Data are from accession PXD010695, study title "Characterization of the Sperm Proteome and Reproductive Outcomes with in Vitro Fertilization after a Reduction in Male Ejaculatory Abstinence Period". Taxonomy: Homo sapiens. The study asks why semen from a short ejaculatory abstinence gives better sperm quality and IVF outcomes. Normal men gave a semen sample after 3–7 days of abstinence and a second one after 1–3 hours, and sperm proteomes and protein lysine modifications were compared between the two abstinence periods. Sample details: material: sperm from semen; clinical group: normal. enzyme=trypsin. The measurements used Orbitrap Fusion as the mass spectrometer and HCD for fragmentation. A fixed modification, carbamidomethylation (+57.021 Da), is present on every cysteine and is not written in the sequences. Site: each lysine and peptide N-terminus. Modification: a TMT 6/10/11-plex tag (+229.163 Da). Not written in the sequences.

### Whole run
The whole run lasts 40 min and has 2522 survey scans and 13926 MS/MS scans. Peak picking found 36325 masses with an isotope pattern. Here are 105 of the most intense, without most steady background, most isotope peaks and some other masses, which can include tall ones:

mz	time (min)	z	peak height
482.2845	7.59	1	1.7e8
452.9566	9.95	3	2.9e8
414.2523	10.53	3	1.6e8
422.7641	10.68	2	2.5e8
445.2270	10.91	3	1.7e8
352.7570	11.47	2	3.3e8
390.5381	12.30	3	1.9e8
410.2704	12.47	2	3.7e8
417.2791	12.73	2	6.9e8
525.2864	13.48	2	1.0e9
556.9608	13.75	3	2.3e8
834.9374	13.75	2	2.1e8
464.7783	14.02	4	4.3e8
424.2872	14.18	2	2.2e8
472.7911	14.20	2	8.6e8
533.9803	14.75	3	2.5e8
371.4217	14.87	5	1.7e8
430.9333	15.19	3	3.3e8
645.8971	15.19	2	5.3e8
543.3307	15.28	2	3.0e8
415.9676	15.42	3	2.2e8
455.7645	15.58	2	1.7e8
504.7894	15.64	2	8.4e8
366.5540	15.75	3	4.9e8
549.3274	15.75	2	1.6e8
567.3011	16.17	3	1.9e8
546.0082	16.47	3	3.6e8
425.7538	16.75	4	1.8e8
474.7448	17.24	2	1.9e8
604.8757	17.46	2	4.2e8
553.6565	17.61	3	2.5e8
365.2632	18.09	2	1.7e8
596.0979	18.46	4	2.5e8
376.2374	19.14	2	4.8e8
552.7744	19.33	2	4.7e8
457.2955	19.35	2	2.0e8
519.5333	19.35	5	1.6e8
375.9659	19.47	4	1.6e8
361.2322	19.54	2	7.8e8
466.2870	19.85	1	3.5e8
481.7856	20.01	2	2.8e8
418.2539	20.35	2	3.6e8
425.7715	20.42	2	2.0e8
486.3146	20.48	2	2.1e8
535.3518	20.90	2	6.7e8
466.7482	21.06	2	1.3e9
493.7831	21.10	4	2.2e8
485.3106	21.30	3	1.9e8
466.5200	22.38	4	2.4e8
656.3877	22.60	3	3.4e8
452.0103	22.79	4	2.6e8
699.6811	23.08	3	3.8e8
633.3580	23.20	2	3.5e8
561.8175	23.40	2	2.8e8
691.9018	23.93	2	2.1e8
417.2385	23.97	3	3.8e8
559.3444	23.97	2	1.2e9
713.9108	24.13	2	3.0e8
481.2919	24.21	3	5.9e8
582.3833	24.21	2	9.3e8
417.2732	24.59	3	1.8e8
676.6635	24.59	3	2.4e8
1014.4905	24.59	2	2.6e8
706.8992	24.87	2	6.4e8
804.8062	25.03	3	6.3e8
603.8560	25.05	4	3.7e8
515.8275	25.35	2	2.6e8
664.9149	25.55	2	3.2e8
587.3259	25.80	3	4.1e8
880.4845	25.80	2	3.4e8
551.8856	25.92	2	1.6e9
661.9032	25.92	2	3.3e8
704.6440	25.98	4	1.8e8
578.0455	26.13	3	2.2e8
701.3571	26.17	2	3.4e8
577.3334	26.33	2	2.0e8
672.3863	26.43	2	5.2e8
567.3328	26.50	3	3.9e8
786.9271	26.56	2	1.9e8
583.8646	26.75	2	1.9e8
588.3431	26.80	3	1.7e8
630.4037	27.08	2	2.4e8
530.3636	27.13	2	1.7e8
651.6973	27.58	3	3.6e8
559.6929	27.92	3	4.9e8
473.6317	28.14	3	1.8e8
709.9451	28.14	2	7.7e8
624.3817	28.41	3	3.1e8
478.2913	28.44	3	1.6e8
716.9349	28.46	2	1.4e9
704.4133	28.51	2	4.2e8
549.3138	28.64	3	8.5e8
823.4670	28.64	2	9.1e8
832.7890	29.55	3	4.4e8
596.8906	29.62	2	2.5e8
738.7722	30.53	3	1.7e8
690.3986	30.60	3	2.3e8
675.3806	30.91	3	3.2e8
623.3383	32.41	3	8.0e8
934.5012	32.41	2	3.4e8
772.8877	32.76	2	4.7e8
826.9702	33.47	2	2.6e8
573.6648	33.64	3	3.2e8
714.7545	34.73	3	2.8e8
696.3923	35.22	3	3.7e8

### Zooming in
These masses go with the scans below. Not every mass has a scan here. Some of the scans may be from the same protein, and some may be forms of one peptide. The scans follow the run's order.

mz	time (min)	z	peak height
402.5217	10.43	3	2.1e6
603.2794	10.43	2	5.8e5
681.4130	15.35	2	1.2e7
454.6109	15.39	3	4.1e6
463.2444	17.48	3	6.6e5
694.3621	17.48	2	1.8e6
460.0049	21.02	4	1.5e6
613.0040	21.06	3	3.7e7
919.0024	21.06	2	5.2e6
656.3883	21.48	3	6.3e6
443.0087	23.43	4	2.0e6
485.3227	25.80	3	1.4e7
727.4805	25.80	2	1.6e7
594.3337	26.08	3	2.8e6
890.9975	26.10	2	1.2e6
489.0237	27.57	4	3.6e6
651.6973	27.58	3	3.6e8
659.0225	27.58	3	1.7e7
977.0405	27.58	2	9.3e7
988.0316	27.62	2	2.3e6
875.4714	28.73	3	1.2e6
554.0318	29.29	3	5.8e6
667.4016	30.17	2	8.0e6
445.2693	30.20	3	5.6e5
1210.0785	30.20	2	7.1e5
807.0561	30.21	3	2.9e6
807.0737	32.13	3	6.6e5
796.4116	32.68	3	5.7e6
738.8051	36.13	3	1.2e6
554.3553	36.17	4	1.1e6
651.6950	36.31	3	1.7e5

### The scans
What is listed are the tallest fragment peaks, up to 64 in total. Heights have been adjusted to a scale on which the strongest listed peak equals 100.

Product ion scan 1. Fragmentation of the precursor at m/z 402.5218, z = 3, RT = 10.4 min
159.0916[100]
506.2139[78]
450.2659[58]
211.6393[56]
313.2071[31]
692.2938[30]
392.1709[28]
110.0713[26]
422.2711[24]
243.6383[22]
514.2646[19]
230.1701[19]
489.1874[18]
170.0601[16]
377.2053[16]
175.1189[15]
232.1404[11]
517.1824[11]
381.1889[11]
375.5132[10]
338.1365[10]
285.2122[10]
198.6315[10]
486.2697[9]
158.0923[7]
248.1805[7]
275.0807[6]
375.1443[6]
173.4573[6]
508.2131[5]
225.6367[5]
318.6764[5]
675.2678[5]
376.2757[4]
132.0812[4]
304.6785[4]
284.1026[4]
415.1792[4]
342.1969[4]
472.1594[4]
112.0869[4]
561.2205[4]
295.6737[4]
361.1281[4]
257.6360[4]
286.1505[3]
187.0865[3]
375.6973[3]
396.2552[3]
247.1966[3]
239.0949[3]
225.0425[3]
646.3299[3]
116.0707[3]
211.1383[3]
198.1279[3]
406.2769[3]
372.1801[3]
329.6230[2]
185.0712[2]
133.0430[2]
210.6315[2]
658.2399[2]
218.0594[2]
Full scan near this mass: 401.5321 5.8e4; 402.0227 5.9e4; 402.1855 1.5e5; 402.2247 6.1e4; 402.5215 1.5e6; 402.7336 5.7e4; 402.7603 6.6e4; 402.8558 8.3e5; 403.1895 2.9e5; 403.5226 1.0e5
Sequence: M[Oxidation]HWNCGR, almost certain, 99%
Protein: Fascin-3 (FSCN3, Q9NQT6)
Ions assigned:
110.0713	imm H
112.0869	imm R-NH3
133.0430	imm C(cam)
158.0923	y1-NH3+
159.0916	imm W
175.1189	y1+
218.0594	internal-CG
230.1701	cleaved tag
232.1404	y2+
257.6360	b2++
275.0807	internal-NC
338.1365	y5-NH3++
375.1443	y3-NH3+
377.2053	b1+
381.1889	p-CH4SO+++
392.1709	y3+
415.1792	y6++
450.2659	b2-CH4SO+
486.2697	a2+
489.1874	y4-NH3+
506.2139	y4+
514.2646	b2+
675.2678	y5-NH3+
692.2938	y5+

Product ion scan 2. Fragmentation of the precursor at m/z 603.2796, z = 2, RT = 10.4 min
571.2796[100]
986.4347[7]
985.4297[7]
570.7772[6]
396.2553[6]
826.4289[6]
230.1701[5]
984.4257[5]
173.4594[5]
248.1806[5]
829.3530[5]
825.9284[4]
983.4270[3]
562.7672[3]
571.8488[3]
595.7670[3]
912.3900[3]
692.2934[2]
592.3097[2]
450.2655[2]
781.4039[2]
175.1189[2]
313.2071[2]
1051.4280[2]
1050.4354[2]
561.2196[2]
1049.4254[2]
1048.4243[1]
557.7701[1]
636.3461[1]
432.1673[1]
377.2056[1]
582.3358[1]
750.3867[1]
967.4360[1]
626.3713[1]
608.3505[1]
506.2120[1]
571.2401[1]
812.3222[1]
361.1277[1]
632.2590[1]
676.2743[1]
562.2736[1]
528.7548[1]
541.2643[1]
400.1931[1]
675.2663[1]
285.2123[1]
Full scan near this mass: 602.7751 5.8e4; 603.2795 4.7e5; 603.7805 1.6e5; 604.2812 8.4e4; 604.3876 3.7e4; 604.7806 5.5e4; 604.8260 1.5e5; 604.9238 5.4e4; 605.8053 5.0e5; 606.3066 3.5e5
Same neutral mass as scan 1, at another charge and at about the same time. Recurring here: that scan's b1+, y1+, y4+ and y5+.
Sequence: M[Oxidation]HWNCGR, highly likely, 90%
Protein: Fascin-3 (FSCN3, Q9NQT6)
Ions assigned:
175.1189	y1+
230.1701	cleaved tag
377.2056	b1+
450.2655	b2-CH4SO+
506.2120	y4+
571.2796	p-CH4SO++
636.3461	b3-CH4SO+
675.2663	y5-NH3+
692.2934	y5+
750.3867	b4-CH4SO+
812.3222	y6-NH3+
829.3530	y6+
967.4360	b6-CH4SO+

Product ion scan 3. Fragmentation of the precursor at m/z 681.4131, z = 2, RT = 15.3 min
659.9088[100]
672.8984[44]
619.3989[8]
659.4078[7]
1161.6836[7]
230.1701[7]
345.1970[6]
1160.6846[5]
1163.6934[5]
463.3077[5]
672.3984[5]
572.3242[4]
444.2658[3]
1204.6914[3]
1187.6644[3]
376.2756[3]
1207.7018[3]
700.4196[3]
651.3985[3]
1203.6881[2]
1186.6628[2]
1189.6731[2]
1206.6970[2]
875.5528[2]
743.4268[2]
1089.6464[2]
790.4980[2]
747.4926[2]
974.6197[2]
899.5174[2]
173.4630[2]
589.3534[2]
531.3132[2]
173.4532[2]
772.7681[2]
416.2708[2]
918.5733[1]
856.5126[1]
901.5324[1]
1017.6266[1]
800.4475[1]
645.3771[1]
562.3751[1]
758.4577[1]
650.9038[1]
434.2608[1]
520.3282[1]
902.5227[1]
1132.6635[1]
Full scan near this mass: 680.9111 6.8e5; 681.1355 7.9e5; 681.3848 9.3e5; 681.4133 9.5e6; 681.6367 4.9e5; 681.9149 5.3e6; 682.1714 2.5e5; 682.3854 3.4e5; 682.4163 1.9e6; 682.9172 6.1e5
Sequence: DVARVESK, highly likely, 85%; alternatively DVAREVSK, less likely, 10%
Protein: Phosphoenolpyruvate carboxykinase [GTP], mitochondrial (PCK2, Q16822)
Ions assigned, assuming the first:
230.1701	cleaved tag
345.1970	b1+
376.2756	y1+
416.2708	a2+
444.2658	b2+
463.3077	y2+
672.8984	p-NH3++
899.5174	b6+
901.5324	y6-NH3+
1017.6266	y7+

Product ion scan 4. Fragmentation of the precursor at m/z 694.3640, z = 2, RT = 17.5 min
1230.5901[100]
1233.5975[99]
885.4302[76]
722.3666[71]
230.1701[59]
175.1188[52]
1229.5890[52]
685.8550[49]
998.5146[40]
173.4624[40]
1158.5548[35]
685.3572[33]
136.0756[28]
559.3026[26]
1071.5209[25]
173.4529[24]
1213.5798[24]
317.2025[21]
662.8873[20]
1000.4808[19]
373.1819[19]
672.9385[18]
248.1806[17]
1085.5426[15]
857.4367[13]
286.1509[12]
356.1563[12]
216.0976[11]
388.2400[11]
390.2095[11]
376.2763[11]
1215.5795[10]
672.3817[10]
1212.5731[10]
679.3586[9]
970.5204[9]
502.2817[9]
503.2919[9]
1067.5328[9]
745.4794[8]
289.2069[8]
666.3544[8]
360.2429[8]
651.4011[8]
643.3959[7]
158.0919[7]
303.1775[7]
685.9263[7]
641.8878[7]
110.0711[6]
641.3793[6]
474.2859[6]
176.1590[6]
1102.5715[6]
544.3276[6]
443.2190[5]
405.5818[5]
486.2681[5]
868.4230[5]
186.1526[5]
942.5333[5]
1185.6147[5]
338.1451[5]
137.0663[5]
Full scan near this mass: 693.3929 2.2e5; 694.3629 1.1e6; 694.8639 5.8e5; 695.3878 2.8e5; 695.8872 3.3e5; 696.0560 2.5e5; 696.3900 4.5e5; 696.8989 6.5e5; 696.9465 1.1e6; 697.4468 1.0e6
Sequence: SANGYYLSQR, almost certain, 99%
Protein: Fascin-3 (FSCN3, Q9NQT6)
Ions assigned:
136.0756	imm Y
158.0919	y1-NH3+
175.1188	y1+
216.0976	internal-SQ
230.1701	cleaved tag
286.1509	y2-NH3+
289.2069	a1+
303.1775	y2+
317.2025	b1+
360.2429	a2+
373.1819	y3-NH3+
388.2400	b2+
390.2095	y3+
474.2859	a3+
486.2681	y4-NH3+
502.2817	b3+
503.2919	y4+
559.3026	b4+
666.3544	y5+
685.3572	p-H2O++
685.8550	p-NH3++
722.3666	b5+
857.4367	a6+
868.4230	y7-H2O+
885.4302	b6+
970.5204	a7+
998.5146	b7+
1000.4808	y8+
1067.5328	b8-H2O+
1071.5209	y9+
1085.5426	b8+

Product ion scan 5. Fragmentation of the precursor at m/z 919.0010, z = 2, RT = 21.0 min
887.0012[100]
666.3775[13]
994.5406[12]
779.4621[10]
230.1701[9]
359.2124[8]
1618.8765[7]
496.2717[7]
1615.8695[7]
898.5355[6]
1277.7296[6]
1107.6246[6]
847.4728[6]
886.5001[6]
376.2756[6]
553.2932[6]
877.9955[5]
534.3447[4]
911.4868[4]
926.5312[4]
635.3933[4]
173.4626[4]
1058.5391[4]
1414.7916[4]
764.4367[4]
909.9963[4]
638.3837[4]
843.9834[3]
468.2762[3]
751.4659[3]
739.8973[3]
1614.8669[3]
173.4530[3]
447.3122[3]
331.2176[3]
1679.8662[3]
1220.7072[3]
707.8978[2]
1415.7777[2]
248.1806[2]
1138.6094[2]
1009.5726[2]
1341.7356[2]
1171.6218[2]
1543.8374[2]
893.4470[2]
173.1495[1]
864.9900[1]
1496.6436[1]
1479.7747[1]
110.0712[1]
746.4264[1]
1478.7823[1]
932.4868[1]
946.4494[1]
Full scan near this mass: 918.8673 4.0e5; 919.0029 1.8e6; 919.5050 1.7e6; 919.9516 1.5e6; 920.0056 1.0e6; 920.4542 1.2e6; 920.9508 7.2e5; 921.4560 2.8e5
Sequence: EHGLIFM[Oxidation]ETSAK, almost certain, 99%
Protein: Ras-related protein Rab-2A (RAB2A, P61019) (or a close relative)
Ions assigned:
110.0712	imm H
230.1701	cleaved tag
331.2176	a1+
359.2124	b1+
376.2756	y1+
447.3122	y2+
468.2762	a2+
496.2717	b2+
534.3447	y3+
553.2932	b3+
635.3933	y4+
638.3837	a4+
666.3775	b4+
707.8978	y11-CH4SO++
739.8973	y11++
746.4264	y5-H2O+
751.4659	a5+
764.4367	y5+
779.4621	b5+
847.4728	y6-CH4SO+
887.0012	p-CH4SO++
898.5355	a6+
909.9963	p-H2O++
926.5312	b6+
994.5406	y7-CH4SO+
1009.5726	b7-CH4SO+
1058.5391	y7+
1107.6246	y8-CH4SO+
1138.6094	b8-CH4SO+
1171.6218	y8+
1220.7072	y9-CH4SO+
1277.7296	y10-CH4SO+
1341.7356	y10+
1414.7916	y11-CH4SO+
1478.7823	y11+
1479.7747	y11+ 13C

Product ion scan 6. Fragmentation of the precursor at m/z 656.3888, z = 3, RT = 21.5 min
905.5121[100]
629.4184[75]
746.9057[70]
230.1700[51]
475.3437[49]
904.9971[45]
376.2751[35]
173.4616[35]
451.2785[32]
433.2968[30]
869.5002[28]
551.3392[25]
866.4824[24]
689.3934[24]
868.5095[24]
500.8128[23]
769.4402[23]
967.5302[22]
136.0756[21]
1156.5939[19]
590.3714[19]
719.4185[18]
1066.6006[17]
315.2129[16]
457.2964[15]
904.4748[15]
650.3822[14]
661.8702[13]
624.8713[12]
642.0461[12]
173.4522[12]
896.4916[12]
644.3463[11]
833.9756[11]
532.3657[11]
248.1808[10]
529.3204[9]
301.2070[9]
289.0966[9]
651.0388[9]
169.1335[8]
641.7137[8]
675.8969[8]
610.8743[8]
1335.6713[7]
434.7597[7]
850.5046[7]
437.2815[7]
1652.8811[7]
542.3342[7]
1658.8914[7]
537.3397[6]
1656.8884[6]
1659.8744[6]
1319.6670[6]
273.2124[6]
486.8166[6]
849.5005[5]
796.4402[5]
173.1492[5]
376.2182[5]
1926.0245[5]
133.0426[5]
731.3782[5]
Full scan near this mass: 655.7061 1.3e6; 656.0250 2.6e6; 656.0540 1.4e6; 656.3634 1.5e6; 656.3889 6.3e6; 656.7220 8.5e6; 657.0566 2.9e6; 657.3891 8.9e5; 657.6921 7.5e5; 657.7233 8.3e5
Sequence: AGKGEVTFEDVK, almost certain, 99%
Protein: Electrogenic aspartate/glutamate antiporter SLC25A13, mitochondrial (SLC25A13, Q9UJS0)
Ions assigned:
230.1700	cleaved tag
273.2124	a1+
301.2070	b1+
376.2751	y1+
451.2785	b5++
475.3437	y2+
500.8128	b6++
542.3342	b7-H2O++
551.3392	b7++
590.3714	y3+
624.8713	b8++
650.3822	p-H2O+++
689.3934	b9++
719.4185	y4+
746.9057	b10++
796.4402	b11++
833.9756	y11++
866.4824	y5+
967.5302	y6+
1066.6006	y7+

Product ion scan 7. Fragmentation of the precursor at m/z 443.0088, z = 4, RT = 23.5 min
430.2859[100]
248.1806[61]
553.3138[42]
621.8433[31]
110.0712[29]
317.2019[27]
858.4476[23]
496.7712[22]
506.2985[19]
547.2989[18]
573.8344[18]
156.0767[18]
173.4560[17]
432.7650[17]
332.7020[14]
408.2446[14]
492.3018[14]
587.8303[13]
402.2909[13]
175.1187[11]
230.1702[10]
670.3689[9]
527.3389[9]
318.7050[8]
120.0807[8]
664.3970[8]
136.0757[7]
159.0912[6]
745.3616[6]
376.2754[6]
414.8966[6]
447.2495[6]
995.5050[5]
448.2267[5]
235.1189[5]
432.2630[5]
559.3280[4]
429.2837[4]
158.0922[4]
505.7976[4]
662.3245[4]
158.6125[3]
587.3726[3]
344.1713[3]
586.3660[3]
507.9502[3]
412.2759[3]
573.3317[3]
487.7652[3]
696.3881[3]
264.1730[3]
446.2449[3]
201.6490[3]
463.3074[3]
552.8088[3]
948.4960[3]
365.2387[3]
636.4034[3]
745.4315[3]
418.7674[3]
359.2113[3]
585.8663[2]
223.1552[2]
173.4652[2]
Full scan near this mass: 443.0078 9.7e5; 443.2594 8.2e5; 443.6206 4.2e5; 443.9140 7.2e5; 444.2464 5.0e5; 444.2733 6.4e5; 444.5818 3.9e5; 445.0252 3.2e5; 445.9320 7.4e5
Sequence: unknown

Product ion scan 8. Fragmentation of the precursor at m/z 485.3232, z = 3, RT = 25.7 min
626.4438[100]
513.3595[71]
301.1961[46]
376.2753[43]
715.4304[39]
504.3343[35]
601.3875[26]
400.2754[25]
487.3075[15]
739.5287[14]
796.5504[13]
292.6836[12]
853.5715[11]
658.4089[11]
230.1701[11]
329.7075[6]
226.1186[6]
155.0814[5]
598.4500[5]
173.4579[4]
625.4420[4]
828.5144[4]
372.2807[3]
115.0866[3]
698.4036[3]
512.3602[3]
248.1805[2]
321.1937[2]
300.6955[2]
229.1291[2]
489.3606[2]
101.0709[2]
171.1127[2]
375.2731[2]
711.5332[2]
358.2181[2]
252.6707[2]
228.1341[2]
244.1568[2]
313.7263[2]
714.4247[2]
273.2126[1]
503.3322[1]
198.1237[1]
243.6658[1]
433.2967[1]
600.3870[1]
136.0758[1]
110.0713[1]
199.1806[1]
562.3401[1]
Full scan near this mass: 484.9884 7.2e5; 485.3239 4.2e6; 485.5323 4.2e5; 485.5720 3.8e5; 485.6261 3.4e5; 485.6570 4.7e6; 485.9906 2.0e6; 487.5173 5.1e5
Sequence: AVILIGGPQK, almost certain, 99%
Protein: Mannose-1-phosphate guanylyltransferase regulatory subunit alpha (GMPPA, Q96IJ6)
Ions assigned:
101.0709	imm Q
155.0814	internal-GP
171.1127	internal-IG
198.1237	internal-PQ-CO
226.1186	internal-PQ
228.1341	internal-IGG
230.1701	cleaved tag
244.1568	y2-NH3++
252.6707	y2++
273.2126	a1+
292.6836	y3-NH3++
301.1961	y3++
321.1937	y4-NH3++
329.7075	y4++
358.2181	y5++
372.2807	a2+
376.2753	y1+
400.2754	b2+
487.3075	y2-NH3+
504.3343	y2+
513.3595	b3+
598.4500	a4+
601.3875	y3+
626.4438	b4+
658.4089	y4+
698.4036	y5-NH3+
711.5332	a5+
715.4304	y5+
739.5287	b5+
796.5504	b6+
828.5144	y6+
853.5715	b7+

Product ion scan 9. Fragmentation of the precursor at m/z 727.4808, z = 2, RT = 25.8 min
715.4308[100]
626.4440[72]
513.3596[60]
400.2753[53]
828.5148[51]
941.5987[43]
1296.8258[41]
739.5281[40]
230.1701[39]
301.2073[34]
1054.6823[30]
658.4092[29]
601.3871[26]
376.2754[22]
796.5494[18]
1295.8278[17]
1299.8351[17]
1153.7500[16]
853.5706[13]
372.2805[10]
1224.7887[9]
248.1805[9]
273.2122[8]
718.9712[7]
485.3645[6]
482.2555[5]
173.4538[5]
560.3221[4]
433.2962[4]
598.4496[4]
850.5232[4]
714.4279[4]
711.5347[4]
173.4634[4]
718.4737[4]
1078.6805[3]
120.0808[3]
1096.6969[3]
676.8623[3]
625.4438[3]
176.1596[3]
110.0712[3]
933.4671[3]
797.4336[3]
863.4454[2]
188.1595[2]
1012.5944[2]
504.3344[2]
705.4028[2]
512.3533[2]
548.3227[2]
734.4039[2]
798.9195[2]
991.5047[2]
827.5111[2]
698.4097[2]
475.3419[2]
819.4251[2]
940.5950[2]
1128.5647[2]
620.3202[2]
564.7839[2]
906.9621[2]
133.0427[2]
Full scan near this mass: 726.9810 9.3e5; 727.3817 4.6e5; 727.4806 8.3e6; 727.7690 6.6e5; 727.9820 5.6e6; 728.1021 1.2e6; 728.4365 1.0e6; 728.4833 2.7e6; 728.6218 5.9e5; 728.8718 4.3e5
The same neutral mass as scan 8, in a different charge state and at about the same time. Shared peaks include scan 8's b6+, b7+, y1+, y2+, y3+, y4+, y5+ and y6+.
Sequence: AVILIGGPQK, almost certain, 99%
Protein: Mannose-1-phosphate guanylyltransferase regulatory subunit alpha (GMPPA, Q96IJ6)
Ions assigned:
230.1701	cleaved tag
273.2122	a1+
301.2073	b1+
372.2805	a2+
376.2754	y1+
400.2753	b2+
485.3645	a3+
504.3344	y2+
513.3596	b3+
598.4496	a4+
601.3871	y3+
626.4440	b4+
658.4092	y4+
698.4097	y5-NH3+
711.5347	a5+
715.4308	y5+
718.4737	p-H2O++
718.9712	p-NH3++
739.5281	b5+
796.5494	b6+
828.5148	y6+
853.5706	b7+
941.5987	y7+
1054.6823	y8+
1078.6805	b9+
1153.7500	y9+

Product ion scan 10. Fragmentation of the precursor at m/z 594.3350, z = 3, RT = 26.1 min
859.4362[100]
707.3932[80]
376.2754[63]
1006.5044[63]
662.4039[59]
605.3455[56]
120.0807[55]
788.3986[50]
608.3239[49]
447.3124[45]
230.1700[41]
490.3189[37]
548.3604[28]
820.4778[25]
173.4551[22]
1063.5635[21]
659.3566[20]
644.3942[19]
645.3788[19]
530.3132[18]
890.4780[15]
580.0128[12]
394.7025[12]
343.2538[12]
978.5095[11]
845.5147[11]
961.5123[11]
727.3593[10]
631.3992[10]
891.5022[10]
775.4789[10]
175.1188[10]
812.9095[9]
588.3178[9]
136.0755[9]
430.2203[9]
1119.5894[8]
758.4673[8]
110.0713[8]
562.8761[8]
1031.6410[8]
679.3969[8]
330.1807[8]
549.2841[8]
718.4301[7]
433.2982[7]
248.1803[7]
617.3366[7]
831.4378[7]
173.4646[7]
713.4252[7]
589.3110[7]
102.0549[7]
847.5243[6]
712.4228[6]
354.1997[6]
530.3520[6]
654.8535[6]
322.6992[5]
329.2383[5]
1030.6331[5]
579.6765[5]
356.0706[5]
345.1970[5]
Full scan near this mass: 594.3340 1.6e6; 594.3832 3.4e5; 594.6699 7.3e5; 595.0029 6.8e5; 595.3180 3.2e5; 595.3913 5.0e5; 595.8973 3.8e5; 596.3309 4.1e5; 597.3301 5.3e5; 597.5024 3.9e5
Sequence: SNVEEAFINTAK, almost certain, 99%
Protein: Ras-related protein Rab-2A (RAB2A, P61019)
Ions assigned:
102.0549	imm E
120.0807	imm F
230.1700	cleaved tag
322.6992	y4-H2O++
376.2754	y1+
447.3124	y2+
530.3132	b3+
530.3520	y3-H2O+
548.3604	y3+
617.3366	y9-H2O++
644.3942	y4-H2O+
645.3788	y4-NH3+
659.3566	b4+
662.4039	y4+
758.4673	y5-NH3+
788.3986	b5+
831.4378	a6+
859.4362	b6+
978.5095	a7+
1006.5044	b7+
1119.5894	b8+

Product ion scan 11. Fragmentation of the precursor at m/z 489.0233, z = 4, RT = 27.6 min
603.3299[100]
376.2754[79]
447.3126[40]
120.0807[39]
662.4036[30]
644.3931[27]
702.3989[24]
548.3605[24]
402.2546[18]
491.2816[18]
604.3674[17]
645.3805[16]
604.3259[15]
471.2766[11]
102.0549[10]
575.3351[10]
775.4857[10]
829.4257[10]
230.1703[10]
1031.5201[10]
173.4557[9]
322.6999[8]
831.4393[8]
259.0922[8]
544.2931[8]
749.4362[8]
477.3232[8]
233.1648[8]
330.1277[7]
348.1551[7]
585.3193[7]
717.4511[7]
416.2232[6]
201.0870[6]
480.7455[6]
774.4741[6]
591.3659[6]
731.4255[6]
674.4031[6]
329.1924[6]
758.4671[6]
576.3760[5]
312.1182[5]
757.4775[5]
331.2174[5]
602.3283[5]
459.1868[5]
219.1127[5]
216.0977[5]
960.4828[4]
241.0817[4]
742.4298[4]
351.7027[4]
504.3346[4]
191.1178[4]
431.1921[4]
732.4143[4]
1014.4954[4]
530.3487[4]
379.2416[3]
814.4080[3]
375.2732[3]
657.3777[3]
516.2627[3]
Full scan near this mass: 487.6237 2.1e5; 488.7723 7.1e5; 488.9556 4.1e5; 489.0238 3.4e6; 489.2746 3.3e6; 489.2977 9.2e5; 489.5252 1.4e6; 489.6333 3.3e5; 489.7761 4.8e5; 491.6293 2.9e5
Compared with scan 10, the neutral mass is about 172.08 Da heavier. Shared peaks include scan 10's y1+, y2+, y3+ and y4+. Moved by the same mass: scan 10's b3+ to 702.3989 (b5+ here), b4+ to 831.4393 (b6+ here), b5+ to 960.4828 (b7+ here), b6+ to 1031.5201 (b8+ here).
Sequence: TASNVEEAFINTAK, almost certain, 99%
Protein: Ras-related protein Rab-2A (RAB2A, P61019)
Ions assigned:
102.0549	imm E
120.0807	imm F
191.1178	internal-AF-CO
201.0870	internal-EA
216.0977	internal-NT
219.1127	internal-AF
230.1703	cleaved tag
241.0817	internal-EE-H2O
259.0922	internal-EE
312.1182	internal-EEA-H2O
322.6999	y4-H2O++
330.1277	internal-EEA
331.2174	b1+
348.1551	internal-EAF
376.2754	y1+
379.2416	y5-H2O++
402.2546	b2+
447.3126	y2+
471.2766	b3-H2O+
530.3487	y3-H2O+
548.3605	y3+
575.3351	a4+
585.3193	b4-H2O+
603.3299	b4+
644.3931	y4-H2O+
645.3805	y4-NH3+
662.4036	y4+
674.4031	a5+
702.3989	b5+
757.4775	y5-H2O+
758.4671	y5-NH3+
775.4857	y5+
814.4080	b6-NH3+
831.4393	b6+
960.4828	b7+
1014.4954	b8-NH3+
1031.5201	b8+

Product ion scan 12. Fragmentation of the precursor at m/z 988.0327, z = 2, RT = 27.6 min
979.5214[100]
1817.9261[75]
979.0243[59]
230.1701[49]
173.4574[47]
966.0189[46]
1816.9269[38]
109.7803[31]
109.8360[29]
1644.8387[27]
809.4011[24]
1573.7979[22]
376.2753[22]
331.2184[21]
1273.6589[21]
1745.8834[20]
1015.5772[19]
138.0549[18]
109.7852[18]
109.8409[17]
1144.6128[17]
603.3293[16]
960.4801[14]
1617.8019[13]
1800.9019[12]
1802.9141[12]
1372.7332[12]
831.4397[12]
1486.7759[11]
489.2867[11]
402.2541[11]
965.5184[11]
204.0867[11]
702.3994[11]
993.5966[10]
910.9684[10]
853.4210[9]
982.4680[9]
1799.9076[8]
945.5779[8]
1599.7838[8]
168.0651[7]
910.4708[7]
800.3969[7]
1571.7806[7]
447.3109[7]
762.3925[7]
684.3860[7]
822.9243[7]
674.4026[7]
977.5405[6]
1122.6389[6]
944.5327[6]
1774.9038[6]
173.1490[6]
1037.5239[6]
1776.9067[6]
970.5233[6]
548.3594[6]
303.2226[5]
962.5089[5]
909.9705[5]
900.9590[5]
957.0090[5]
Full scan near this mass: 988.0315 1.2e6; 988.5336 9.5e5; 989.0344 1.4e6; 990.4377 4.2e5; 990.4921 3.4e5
Compared with scan 11, this peptide measures about 21.99 Da heavier. The peaks in common include scan 11's b1+, b2+, b4+, b5+, b6+, y1+, y2+ and y3+. Shifted by that mass: scan 11's b7+ to 982.4680.
Sequence: TASNVEEAFINTAK plus a sodium ion in place of a proton (+21.982 Da), site not determined, highly likely, 90%
Protein: Ras-related protein Rab-2A (RAB2A, P61019)
Ions assigned:
230.1701	cleaved tag
303.2226	a1+
331.2184	b1+
376.2753	y1+
402.2541	b2+
447.3109	y2+
489.2867	b3+
548.3594	y3+
603.3293	b4+
674.4026	a5+
684.3860	b5-H2O+
702.3994	b5+
822.9243	y13++
831.4397	b6+
979.0243	p-H2O++
979.5214	p-NH3++
982.4680	b7+
993.5966	y7+
1144.6128	y8+
1273.6589	y9+
1372.7332	y10+
1486.7759	y11+
1571.7806	a13+
1573.7979	y12+
1599.7838	b13+
1644.8387	y13+

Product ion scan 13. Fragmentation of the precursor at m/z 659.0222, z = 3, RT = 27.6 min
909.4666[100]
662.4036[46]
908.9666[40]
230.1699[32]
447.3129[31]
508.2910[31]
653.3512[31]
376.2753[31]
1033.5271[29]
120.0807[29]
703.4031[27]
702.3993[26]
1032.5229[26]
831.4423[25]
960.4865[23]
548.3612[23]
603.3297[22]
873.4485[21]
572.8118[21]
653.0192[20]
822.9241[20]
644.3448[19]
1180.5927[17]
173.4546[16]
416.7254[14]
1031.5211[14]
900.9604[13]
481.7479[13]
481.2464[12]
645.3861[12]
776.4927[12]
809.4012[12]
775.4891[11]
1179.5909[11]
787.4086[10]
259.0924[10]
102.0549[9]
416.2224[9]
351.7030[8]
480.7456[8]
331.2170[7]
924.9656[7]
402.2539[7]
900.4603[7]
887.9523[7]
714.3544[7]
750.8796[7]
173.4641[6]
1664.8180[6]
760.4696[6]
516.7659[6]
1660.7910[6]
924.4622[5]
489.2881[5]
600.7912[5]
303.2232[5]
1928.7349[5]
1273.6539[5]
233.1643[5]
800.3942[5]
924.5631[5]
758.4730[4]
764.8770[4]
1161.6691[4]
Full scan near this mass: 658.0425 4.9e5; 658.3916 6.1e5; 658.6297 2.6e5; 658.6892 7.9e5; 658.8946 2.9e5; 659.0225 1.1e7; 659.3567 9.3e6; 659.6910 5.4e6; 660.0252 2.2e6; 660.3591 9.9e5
The same neutral mass and time as scan 12, whose b3+, b4+, b5+, b6+, y2+, y3+, y9+ and y13++ recur. So it is probably the same peptide, though this scan can't settle it alone.
Sequence: unknown

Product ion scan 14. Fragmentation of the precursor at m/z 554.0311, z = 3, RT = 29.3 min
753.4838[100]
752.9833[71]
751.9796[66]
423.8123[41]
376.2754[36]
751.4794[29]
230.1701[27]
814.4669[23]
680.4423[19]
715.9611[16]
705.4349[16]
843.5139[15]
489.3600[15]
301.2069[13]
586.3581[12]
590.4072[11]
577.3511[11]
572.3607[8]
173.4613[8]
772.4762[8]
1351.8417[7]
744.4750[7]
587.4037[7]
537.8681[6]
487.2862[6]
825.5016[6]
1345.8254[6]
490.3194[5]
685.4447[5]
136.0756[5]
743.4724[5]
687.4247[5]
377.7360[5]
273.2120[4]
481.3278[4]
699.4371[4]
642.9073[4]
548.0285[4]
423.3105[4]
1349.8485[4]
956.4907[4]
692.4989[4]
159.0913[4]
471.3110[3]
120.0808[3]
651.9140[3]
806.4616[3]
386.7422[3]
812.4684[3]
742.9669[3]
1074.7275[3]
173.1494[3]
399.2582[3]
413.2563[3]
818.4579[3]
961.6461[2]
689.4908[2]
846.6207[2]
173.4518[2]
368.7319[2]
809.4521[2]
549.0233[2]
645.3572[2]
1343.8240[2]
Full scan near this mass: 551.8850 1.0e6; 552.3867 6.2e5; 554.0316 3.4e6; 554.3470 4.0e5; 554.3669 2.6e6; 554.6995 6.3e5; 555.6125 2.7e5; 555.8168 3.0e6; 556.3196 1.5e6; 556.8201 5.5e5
Sequence: QEVIDKLK, highly likely, 90%
Protein: NF-kappa-B essential modulator (IKBKG, Q9Y6K9)
Ions assigned:
230.1701	cleaved tag
376.2754	y1+
423.8123	y3++
481.3278	y4++
489.3600	y2+
537.8681	y5++
548.0285	p-H2O+++
577.3511	b6-H2O++
586.3581	b6++
587.4037	y6++
642.9073	b7++
846.6207	y3+
961.6461	y4+
1074.7275	y5+
Another precursor seems to contribute: IQTLSAIDTIK (3+), giving b2+ 471.3110, b3+ 572.3607, y3+ 590.4072, b4+ 685.4447, y4+ 705.4349, b5+ 772.4762, b6+ 843.5139

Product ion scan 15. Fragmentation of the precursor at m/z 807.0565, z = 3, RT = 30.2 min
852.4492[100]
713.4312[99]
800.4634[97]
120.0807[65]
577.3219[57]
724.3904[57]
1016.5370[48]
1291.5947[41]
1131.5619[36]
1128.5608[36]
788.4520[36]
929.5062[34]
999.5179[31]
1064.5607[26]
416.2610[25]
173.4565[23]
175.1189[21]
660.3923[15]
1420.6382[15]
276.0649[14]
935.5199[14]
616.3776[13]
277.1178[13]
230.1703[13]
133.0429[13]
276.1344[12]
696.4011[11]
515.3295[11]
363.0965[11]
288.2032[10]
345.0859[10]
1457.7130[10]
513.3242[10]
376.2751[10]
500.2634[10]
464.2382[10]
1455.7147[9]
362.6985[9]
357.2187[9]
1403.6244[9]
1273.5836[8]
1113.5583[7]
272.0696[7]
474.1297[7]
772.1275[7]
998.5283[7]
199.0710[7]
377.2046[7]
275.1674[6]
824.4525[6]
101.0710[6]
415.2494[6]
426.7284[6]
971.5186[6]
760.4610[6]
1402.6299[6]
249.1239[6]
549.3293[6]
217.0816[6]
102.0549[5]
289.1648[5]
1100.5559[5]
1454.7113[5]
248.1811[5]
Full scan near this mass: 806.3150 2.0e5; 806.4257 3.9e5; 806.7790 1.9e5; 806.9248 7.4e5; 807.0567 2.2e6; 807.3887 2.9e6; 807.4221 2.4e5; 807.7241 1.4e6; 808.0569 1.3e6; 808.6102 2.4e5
Sequence: M[Oxidation]SLFQFECDSESPTVQLR, almost certain, 99%
Protein: Fascin-3 (FSCN3, Q9NQT6)
Ions assigned:
101.0710	imm Q
102.0549	imm E
120.0807	imm F
133.0429	imm C(cam)
175.1189	y1+
199.0710	internal-SE-H2O
217.0816	internal-SE
230.1703	cleaved tag
249.1239	internal-FE-CO
276.0649	internal-CD
276.1344	internal-FQ
277.1178	internal-FE
288.2032	y2+
345.0859	internal-CDS-H2O
357.2187	y6++
363.0965	internal-CDS
377.2046	b1+
416.2610	y3+
464.2382	b2+
500.2634	y9-NH3++
513.3242	b3-CH4SO+
515.3295	y4+
549.3293	a3+
577.3219	b3+
616.3776	y5+
660.3923	b4-CH4SO+
696.4011	y6-NH3+
713.4312	y6+
724.3904	b4+
788.4520	b5-CH4SO+
800.4634	y7+
824.4525	a5+
852.4492	b5+
929.5062	y8+
935.5199	b6-CH4SO+
971.5186	a6+
998.5283	y9-H2O+
999.5179	b6+
1016.5370	y9+
1064.5607	b7-CH4SO+
1113.5583	y10-H2O+
1128.5608	b7+
1131.5619	y10+
1273.5836	y11-H2O+
1291.5947	y11+
1402.6299	y12-H2O+
1403.6244	b9+
1420.6382	y12+

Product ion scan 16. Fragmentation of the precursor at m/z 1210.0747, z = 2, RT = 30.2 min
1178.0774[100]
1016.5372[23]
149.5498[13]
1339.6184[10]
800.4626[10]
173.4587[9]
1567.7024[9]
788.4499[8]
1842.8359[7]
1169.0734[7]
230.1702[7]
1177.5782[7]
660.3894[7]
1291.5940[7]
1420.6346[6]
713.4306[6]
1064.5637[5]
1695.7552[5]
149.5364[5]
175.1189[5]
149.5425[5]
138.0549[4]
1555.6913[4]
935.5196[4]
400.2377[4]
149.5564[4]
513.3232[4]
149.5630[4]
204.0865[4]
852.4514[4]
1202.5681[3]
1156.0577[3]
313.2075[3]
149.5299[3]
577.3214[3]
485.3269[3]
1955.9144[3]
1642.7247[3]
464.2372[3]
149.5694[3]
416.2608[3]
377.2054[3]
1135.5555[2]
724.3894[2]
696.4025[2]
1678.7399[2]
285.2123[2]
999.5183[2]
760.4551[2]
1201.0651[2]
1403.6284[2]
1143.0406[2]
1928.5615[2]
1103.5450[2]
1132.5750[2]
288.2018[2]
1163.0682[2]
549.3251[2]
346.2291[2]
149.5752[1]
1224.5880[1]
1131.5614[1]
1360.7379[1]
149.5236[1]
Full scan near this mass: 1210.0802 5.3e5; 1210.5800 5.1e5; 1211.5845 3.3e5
Same neutral mass as scan 15, at another charge and at about the same time. Shared peaks include scan 15's y2+, y3+, y6+, y7+, y9+, y10+, y11+ and y12+.
Sequence: M[Oxidation]SLFQFECDSESPTVQLR, almost certain, 99%
Protein: Fascin-3 (FSCN3, Q9NQT6)
Ions assigned:
175.1189	y1+
230.1702	cleaved tag
288.2018	y2+
377.2054	b1+
400.2377	b2-CH4SO+
416.2608	y3+
464.2372	b2+
513.3232	b3-CH4SO+
549.3251	a3+
577.3214	b3+
660.3894	b4-CH4SO+
696.4025	y6-NH3+
713.4306	y6+
724.3894	b4+
788.4499	b5-CH4SO+
800.4626	y7+
852.4514	b5+
935.5196	b6-CH4SO+
999.5183	b6+
1016.5372	y9+
1064.5637	b7-CH4SO+
1131.5614	y10+
1178.0774	p-CH4SO++
1201.0651	p-H2O++
1224.5880	b8-CH4SO+
1291.5940	y11+
1339.6184	b9-CH4SO+
1403.6284	b9+
1420.6346	y12+
1555.6913	b11-CH4SO+
1567.7024	y13+
1642.7247	b12-CH4SO+
1678.7399	y14-NH3+
1695.7552	y14+
1842.8359	y15+
1955.9144	y16+

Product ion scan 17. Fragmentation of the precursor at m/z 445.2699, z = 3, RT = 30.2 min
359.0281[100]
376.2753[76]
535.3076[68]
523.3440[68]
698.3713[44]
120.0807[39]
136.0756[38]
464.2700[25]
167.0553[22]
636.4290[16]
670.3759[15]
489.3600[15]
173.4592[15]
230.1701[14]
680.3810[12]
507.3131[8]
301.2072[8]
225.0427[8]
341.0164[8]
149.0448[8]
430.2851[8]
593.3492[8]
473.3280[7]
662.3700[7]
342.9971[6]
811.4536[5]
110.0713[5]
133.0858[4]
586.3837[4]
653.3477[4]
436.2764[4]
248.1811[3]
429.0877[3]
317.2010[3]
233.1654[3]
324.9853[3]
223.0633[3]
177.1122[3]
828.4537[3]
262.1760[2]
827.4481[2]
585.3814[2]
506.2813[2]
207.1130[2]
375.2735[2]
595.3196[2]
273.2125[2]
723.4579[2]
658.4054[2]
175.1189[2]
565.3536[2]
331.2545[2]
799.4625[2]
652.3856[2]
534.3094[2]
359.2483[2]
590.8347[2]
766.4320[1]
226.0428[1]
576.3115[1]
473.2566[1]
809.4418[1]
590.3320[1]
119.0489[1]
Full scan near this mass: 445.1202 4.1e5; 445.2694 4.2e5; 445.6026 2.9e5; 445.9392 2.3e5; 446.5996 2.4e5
Sequence: AYAYLFK, highly likely, 95%
Protein: Ras-related protein Rab-2A (RAB2A, P61019)
Ions assigned:
120.0807	imm F
136.0756	imm Y
230.1701	cleaved tag
262.1760	y2++
273.2125	a1+
301.2072	b1+
359.2483	y1-NH3+
376.2753	y1+
436.2764	a2+
464.2700	b2+
507.3131	a3+
523.3440	y2+
535.3076	b3+
636.4290	y3+
670.3759	a4+
698.3713	b4+
811.4536	b5+

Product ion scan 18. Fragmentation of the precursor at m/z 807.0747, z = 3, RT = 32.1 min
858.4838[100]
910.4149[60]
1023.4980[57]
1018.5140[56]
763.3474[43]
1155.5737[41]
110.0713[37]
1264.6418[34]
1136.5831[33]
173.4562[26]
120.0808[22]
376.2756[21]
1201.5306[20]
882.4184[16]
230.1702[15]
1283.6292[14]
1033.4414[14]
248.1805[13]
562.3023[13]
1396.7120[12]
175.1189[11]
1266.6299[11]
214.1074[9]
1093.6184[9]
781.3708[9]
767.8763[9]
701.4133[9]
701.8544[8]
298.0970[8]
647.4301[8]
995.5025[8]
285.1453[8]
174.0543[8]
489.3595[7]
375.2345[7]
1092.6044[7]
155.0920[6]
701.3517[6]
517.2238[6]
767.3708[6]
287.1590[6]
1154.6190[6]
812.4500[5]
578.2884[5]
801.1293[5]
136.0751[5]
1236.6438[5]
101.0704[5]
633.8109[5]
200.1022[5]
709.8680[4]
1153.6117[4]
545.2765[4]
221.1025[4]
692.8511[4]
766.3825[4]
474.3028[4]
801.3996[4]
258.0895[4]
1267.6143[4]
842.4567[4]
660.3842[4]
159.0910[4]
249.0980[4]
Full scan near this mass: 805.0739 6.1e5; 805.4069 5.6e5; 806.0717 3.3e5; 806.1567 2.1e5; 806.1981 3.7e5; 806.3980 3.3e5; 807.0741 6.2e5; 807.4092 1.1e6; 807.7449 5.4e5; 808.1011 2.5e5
Sequence: GEEW[Dioxidation]FILQHCPTWVSLR, highly likely, 90%
Protein: Fascin-3 (FSCN3, Q9NQT6)
Ions assigned:
101.0704	imm Q
110.0713	imm H
120.0808	imm F
159.0910	imm W
175.1189	y1+
230.1702	cleaved tag
258.0895	internal-CP
298.0970	internal-HC
375.2345	y3+
474.3028	y4+
545.2765	b3+
578.2884	y9++
633.8109	y10-NH3++
660.3842	y5+
701.3517	b9++
701.8544	b9++ 13C
763.3474	b4+
781.3708	b10++
801.3996	p-NH3+++
858.4838	y7+
882.4184	a5+
910.4149	b5+
995.5025	a6+
1018.5140	y8+
1023.4980	b6+
1136.5831	b7+
1155.5737	y9+
1236.6438	a8+
1264.6418	b8+
1283.6292	y10+
1396.7120	y11+

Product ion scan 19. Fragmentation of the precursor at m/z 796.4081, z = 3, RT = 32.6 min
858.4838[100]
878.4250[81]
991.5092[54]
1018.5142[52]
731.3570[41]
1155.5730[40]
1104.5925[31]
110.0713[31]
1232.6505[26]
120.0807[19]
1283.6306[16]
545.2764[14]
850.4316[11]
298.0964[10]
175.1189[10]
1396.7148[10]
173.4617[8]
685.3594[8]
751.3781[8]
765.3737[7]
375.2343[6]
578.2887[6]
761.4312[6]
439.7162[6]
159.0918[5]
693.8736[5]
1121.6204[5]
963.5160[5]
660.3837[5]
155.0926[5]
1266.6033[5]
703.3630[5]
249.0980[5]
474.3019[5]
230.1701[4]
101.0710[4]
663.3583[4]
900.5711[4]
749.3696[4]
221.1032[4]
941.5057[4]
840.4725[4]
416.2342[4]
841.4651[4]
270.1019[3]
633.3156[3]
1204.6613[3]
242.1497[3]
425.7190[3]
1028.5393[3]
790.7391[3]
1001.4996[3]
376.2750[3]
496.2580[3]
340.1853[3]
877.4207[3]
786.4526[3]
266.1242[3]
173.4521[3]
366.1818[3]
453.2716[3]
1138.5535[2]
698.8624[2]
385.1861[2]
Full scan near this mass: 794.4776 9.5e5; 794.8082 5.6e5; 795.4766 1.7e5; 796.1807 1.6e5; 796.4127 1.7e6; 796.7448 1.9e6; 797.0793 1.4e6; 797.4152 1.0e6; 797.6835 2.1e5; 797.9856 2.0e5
Relative to scan 18, the neutral mass is about 32.00 Da lighter. Shared peaks include that scan's y4+, y5+, y7+, y8+, y9+, y9++, y10+ and y11+. Moved by the same mass: that scan's b4+ to 731.3570, b5+ to 878.4250, b6+ to 991.5092, b7+ to 1104.5925, b8+ to 1232.6505.
Sequence: GEEWFILQHCPTWVSLR, almost certain, 99%
Protein: Fascin-3 (FSCN3, Q9NQT6)
Ions assigned:
101.0710	imm Q
110.0713	imm H
120.0807	imm F
159.0918	imm W
175.1189	y1+
230.1701	cleaved tag
242.1497	internal-LQ
266.1242	internal-QH
270.1019	internal-HC-CO
298.0964	internal-HC
375.2343	y3+
385.1861	internal-PTW
416.2342	b2+
474.3019	y4+
545.2764	b3+
578.2887	y9++
633.3156	y10-H2O++
660.3837	y5+
685.3594	b9++
698.8624	y11++
703.3630	a4+
731.3570	b4+
761.4312	y6+
765.3737	b10++
790.7391	p-NH3+++
840.4725	y7-H2O+
850.4316	a5+
858.4838	y7+
878.4250	b5+
963.5160	a6+
991.5092	b6+
1018.5142	y8+
1104.5925	b7+
1138.5535	y9-NH3+
1155.5730	y9+
1204.6613	a8+
1232.6505	b8+
1266.6033	y10-NH3+
1283.6306	y10+
1396.7148	y11+

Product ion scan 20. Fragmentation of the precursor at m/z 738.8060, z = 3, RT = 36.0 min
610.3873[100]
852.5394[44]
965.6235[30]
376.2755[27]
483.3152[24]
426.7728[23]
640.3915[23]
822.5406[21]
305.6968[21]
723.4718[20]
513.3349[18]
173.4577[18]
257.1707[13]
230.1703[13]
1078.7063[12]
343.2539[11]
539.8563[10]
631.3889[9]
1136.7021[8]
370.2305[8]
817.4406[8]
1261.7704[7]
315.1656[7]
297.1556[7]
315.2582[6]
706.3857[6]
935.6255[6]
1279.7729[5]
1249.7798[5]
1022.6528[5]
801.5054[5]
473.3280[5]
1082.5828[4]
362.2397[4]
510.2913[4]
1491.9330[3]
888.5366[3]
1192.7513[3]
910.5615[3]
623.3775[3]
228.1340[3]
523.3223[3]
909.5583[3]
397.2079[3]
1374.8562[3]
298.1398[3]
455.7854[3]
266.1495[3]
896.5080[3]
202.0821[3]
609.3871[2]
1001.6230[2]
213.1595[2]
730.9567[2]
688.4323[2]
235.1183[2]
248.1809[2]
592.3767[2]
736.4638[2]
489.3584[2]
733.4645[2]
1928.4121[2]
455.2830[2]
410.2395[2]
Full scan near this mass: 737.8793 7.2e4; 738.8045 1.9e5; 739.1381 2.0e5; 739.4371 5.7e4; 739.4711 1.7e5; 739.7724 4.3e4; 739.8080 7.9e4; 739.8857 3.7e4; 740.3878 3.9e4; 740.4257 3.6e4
Sequence: IPAEVLILNSIVLPHK, almost certain, 99%
Protein: Mannose-1-phosphate guanylyltransferase regulatory subunit alpha (GMPPA, Q96IJ6)
Ions assigned:
202.0821	internal-NS
213.1595	internal-VL
228.1340	internal-LN
230.1703	cleaved tag
235.1183	internal-PH
257.1707	y2++
297.1556	internal-LNS-H2O
298.1398	internal-PAE
305.6968	y3++
315.1656	internal-LNS
315.2582	a1+
343.2539	b1+
362.2397	y4++
376.2755	y1+
397.2079	internal-PAEV
455.2830	internal-EVLI
510.2913	internal-PAEVL
513.3349	y2+
592.3767	y3-H2O+
610.3873	y3+
623.3775	internal-PAEVLI
640.3915	b4+
723.4718	y4+
822.5406	y5+
852.5394	b6+
935.6255	y6+
965.6235	b7+
1022.6528	y7+
1078.7063	b8+
1136.7021	y8+
1192.7513	b9+
1249.7798	y9+
1261.7704	b10-H2O+
1279.7729	b10+
1374.8562	b11-H2O+
1491.9330	b12+

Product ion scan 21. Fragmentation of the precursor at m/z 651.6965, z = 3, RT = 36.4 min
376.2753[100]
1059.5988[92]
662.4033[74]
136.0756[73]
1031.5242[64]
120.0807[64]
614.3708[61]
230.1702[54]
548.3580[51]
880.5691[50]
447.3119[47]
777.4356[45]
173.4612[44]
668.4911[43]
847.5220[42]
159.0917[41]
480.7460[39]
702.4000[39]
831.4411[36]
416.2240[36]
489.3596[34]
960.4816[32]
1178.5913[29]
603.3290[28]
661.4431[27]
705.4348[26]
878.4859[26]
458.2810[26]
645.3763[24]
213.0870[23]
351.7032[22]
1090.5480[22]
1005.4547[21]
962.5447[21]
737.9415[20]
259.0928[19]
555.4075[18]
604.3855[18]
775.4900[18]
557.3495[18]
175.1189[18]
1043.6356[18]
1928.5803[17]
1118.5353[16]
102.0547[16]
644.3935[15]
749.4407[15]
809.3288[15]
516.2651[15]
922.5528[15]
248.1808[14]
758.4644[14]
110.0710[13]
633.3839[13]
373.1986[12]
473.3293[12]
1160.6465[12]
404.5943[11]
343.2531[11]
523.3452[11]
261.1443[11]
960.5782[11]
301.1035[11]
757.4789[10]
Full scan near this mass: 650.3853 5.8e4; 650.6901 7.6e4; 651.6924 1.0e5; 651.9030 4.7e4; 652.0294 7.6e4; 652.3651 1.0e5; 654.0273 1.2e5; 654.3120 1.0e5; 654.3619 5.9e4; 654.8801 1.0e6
Same neutral mass as scan 11, in a different charge state, but 9 min later. Recurring here: scan 11's b6+, b7+, b8+, y1+, y2+, y3+, y4+ and y5+.
Sequence: TASNVEEAFINTAK, almost certain, 99%
Protein: Ras-related protein Rab-2A (RAB2A, P61019)
Ions assigned:
102.0547	imm E
120.0807	imm F
230.1702	cleaved tag
376.2753	y1+
447.3119	y2+
548.3580	y3+
603.3290	b4+
644.3935	y4-H2O+
645.3763	y4-NH3+
662.4033	y4+
702.4000	b5+
757.4789	y5-H2O+
758.4644	y5-NH3+
775.4900	y5+
831.4411	b6+
922.5528	y6+
960.4816	b7+
1031.5242	b8+
1178.5913	b9+

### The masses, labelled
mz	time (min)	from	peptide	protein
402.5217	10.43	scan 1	M[Oxidation]HWNCGR	FSCN3
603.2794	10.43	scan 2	M[Oxidation]HWNCGR	FSCN3
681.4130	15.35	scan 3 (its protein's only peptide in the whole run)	DVARVESK	PCK2 (rests on one peptide)
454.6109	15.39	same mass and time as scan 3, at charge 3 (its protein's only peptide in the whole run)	DVARVESK	PCK2 (rests on one peptide)
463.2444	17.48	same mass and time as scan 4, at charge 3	SANGYYLSQR	FSCN3
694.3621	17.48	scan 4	SANGYYLSQR	FSCN3
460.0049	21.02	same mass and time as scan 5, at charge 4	EHGLIFM[Oxidation]ETSAK	RAB2A (or a close relative)
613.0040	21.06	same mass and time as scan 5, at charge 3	EHGLIFM[Oxidation]ETSAK	RAB2A (or a close relative)
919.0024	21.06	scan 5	EHGLIFM[Oxidation]ETSAK	RAB2A (or a close relative)
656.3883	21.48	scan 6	AGKGEVTFEDVK	SLC25A13
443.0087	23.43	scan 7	unassigned	-
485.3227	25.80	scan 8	AVILIGGPQK	GMPPA
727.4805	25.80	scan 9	AVILIGGPQK	GMPPA
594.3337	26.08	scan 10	SNVEEAFINTAK	RAB2A
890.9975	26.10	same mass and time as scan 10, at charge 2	SNVEEAFINTAK	RAB2A
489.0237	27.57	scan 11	TASNVEEAFINTAK	RAB2A
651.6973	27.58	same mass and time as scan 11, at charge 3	TASNVEEAFINTAK	RAB2A
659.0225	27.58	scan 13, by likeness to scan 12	TASNVEEAFINTAK with a sodium ion in place of a proton (+21.982 Da); the site is not settled	RAB2A
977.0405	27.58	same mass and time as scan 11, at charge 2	TASNVEEAFINTAK	RAB2A
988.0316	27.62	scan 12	TASNVEEAFINTAK plus a sodium ion in place of a proton (+21.982 Da), site not determined	RAB2A
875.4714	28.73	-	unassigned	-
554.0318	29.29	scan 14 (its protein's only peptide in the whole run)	QEVIDKLK	IKBKG (rests on one peptide)
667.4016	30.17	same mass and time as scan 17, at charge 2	AYAYLFK	RAB2A
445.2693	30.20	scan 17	AYAYLFK	RAB2A
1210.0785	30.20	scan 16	M[Oxidation]SLFQFECDSESPTVQLR	FSCN3
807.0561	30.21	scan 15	M[Oxidation]SLFQFECDSESPTVQLR	FSCN3
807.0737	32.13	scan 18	GEEW[Dioxidation]FILQHCPTWVSLR	FSCN3
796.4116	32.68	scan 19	GEEWFILQHCPTWVSLR	FSCN3
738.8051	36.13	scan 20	IPAEVLILNSIVLPHK	GMPPA
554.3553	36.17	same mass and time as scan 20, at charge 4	IPAEVLILNSIVLPHK	GMPPA
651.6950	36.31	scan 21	TASNVEEAFINTAK	RAB2A

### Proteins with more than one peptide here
- Scans 1, 2, 4, 15, 16, 18 and 19: 4 peptides of Fascin-3 (FSCN3, Q9NQT6). These scans cover residues 253-269, 294-321 and 341-347 of its 498 residues.
- Scans 5, 10, 11, 12, 17 and 21: 4 peptides of Ras-related protein Rab-2A (RAB2A, P61019). These scans cover residues 2-8 and 140-165 of its 212 residues. 1 of the peptides could also come from a close relative.
- Scans 8, 9 and 20: 2 peptides of Mannose-1-phosphate guanylyltransferase regulatory subunit alpha (GMPPA, Q96IJ6). These scans cover residues 4-13 and 393-408 of its 420 residues.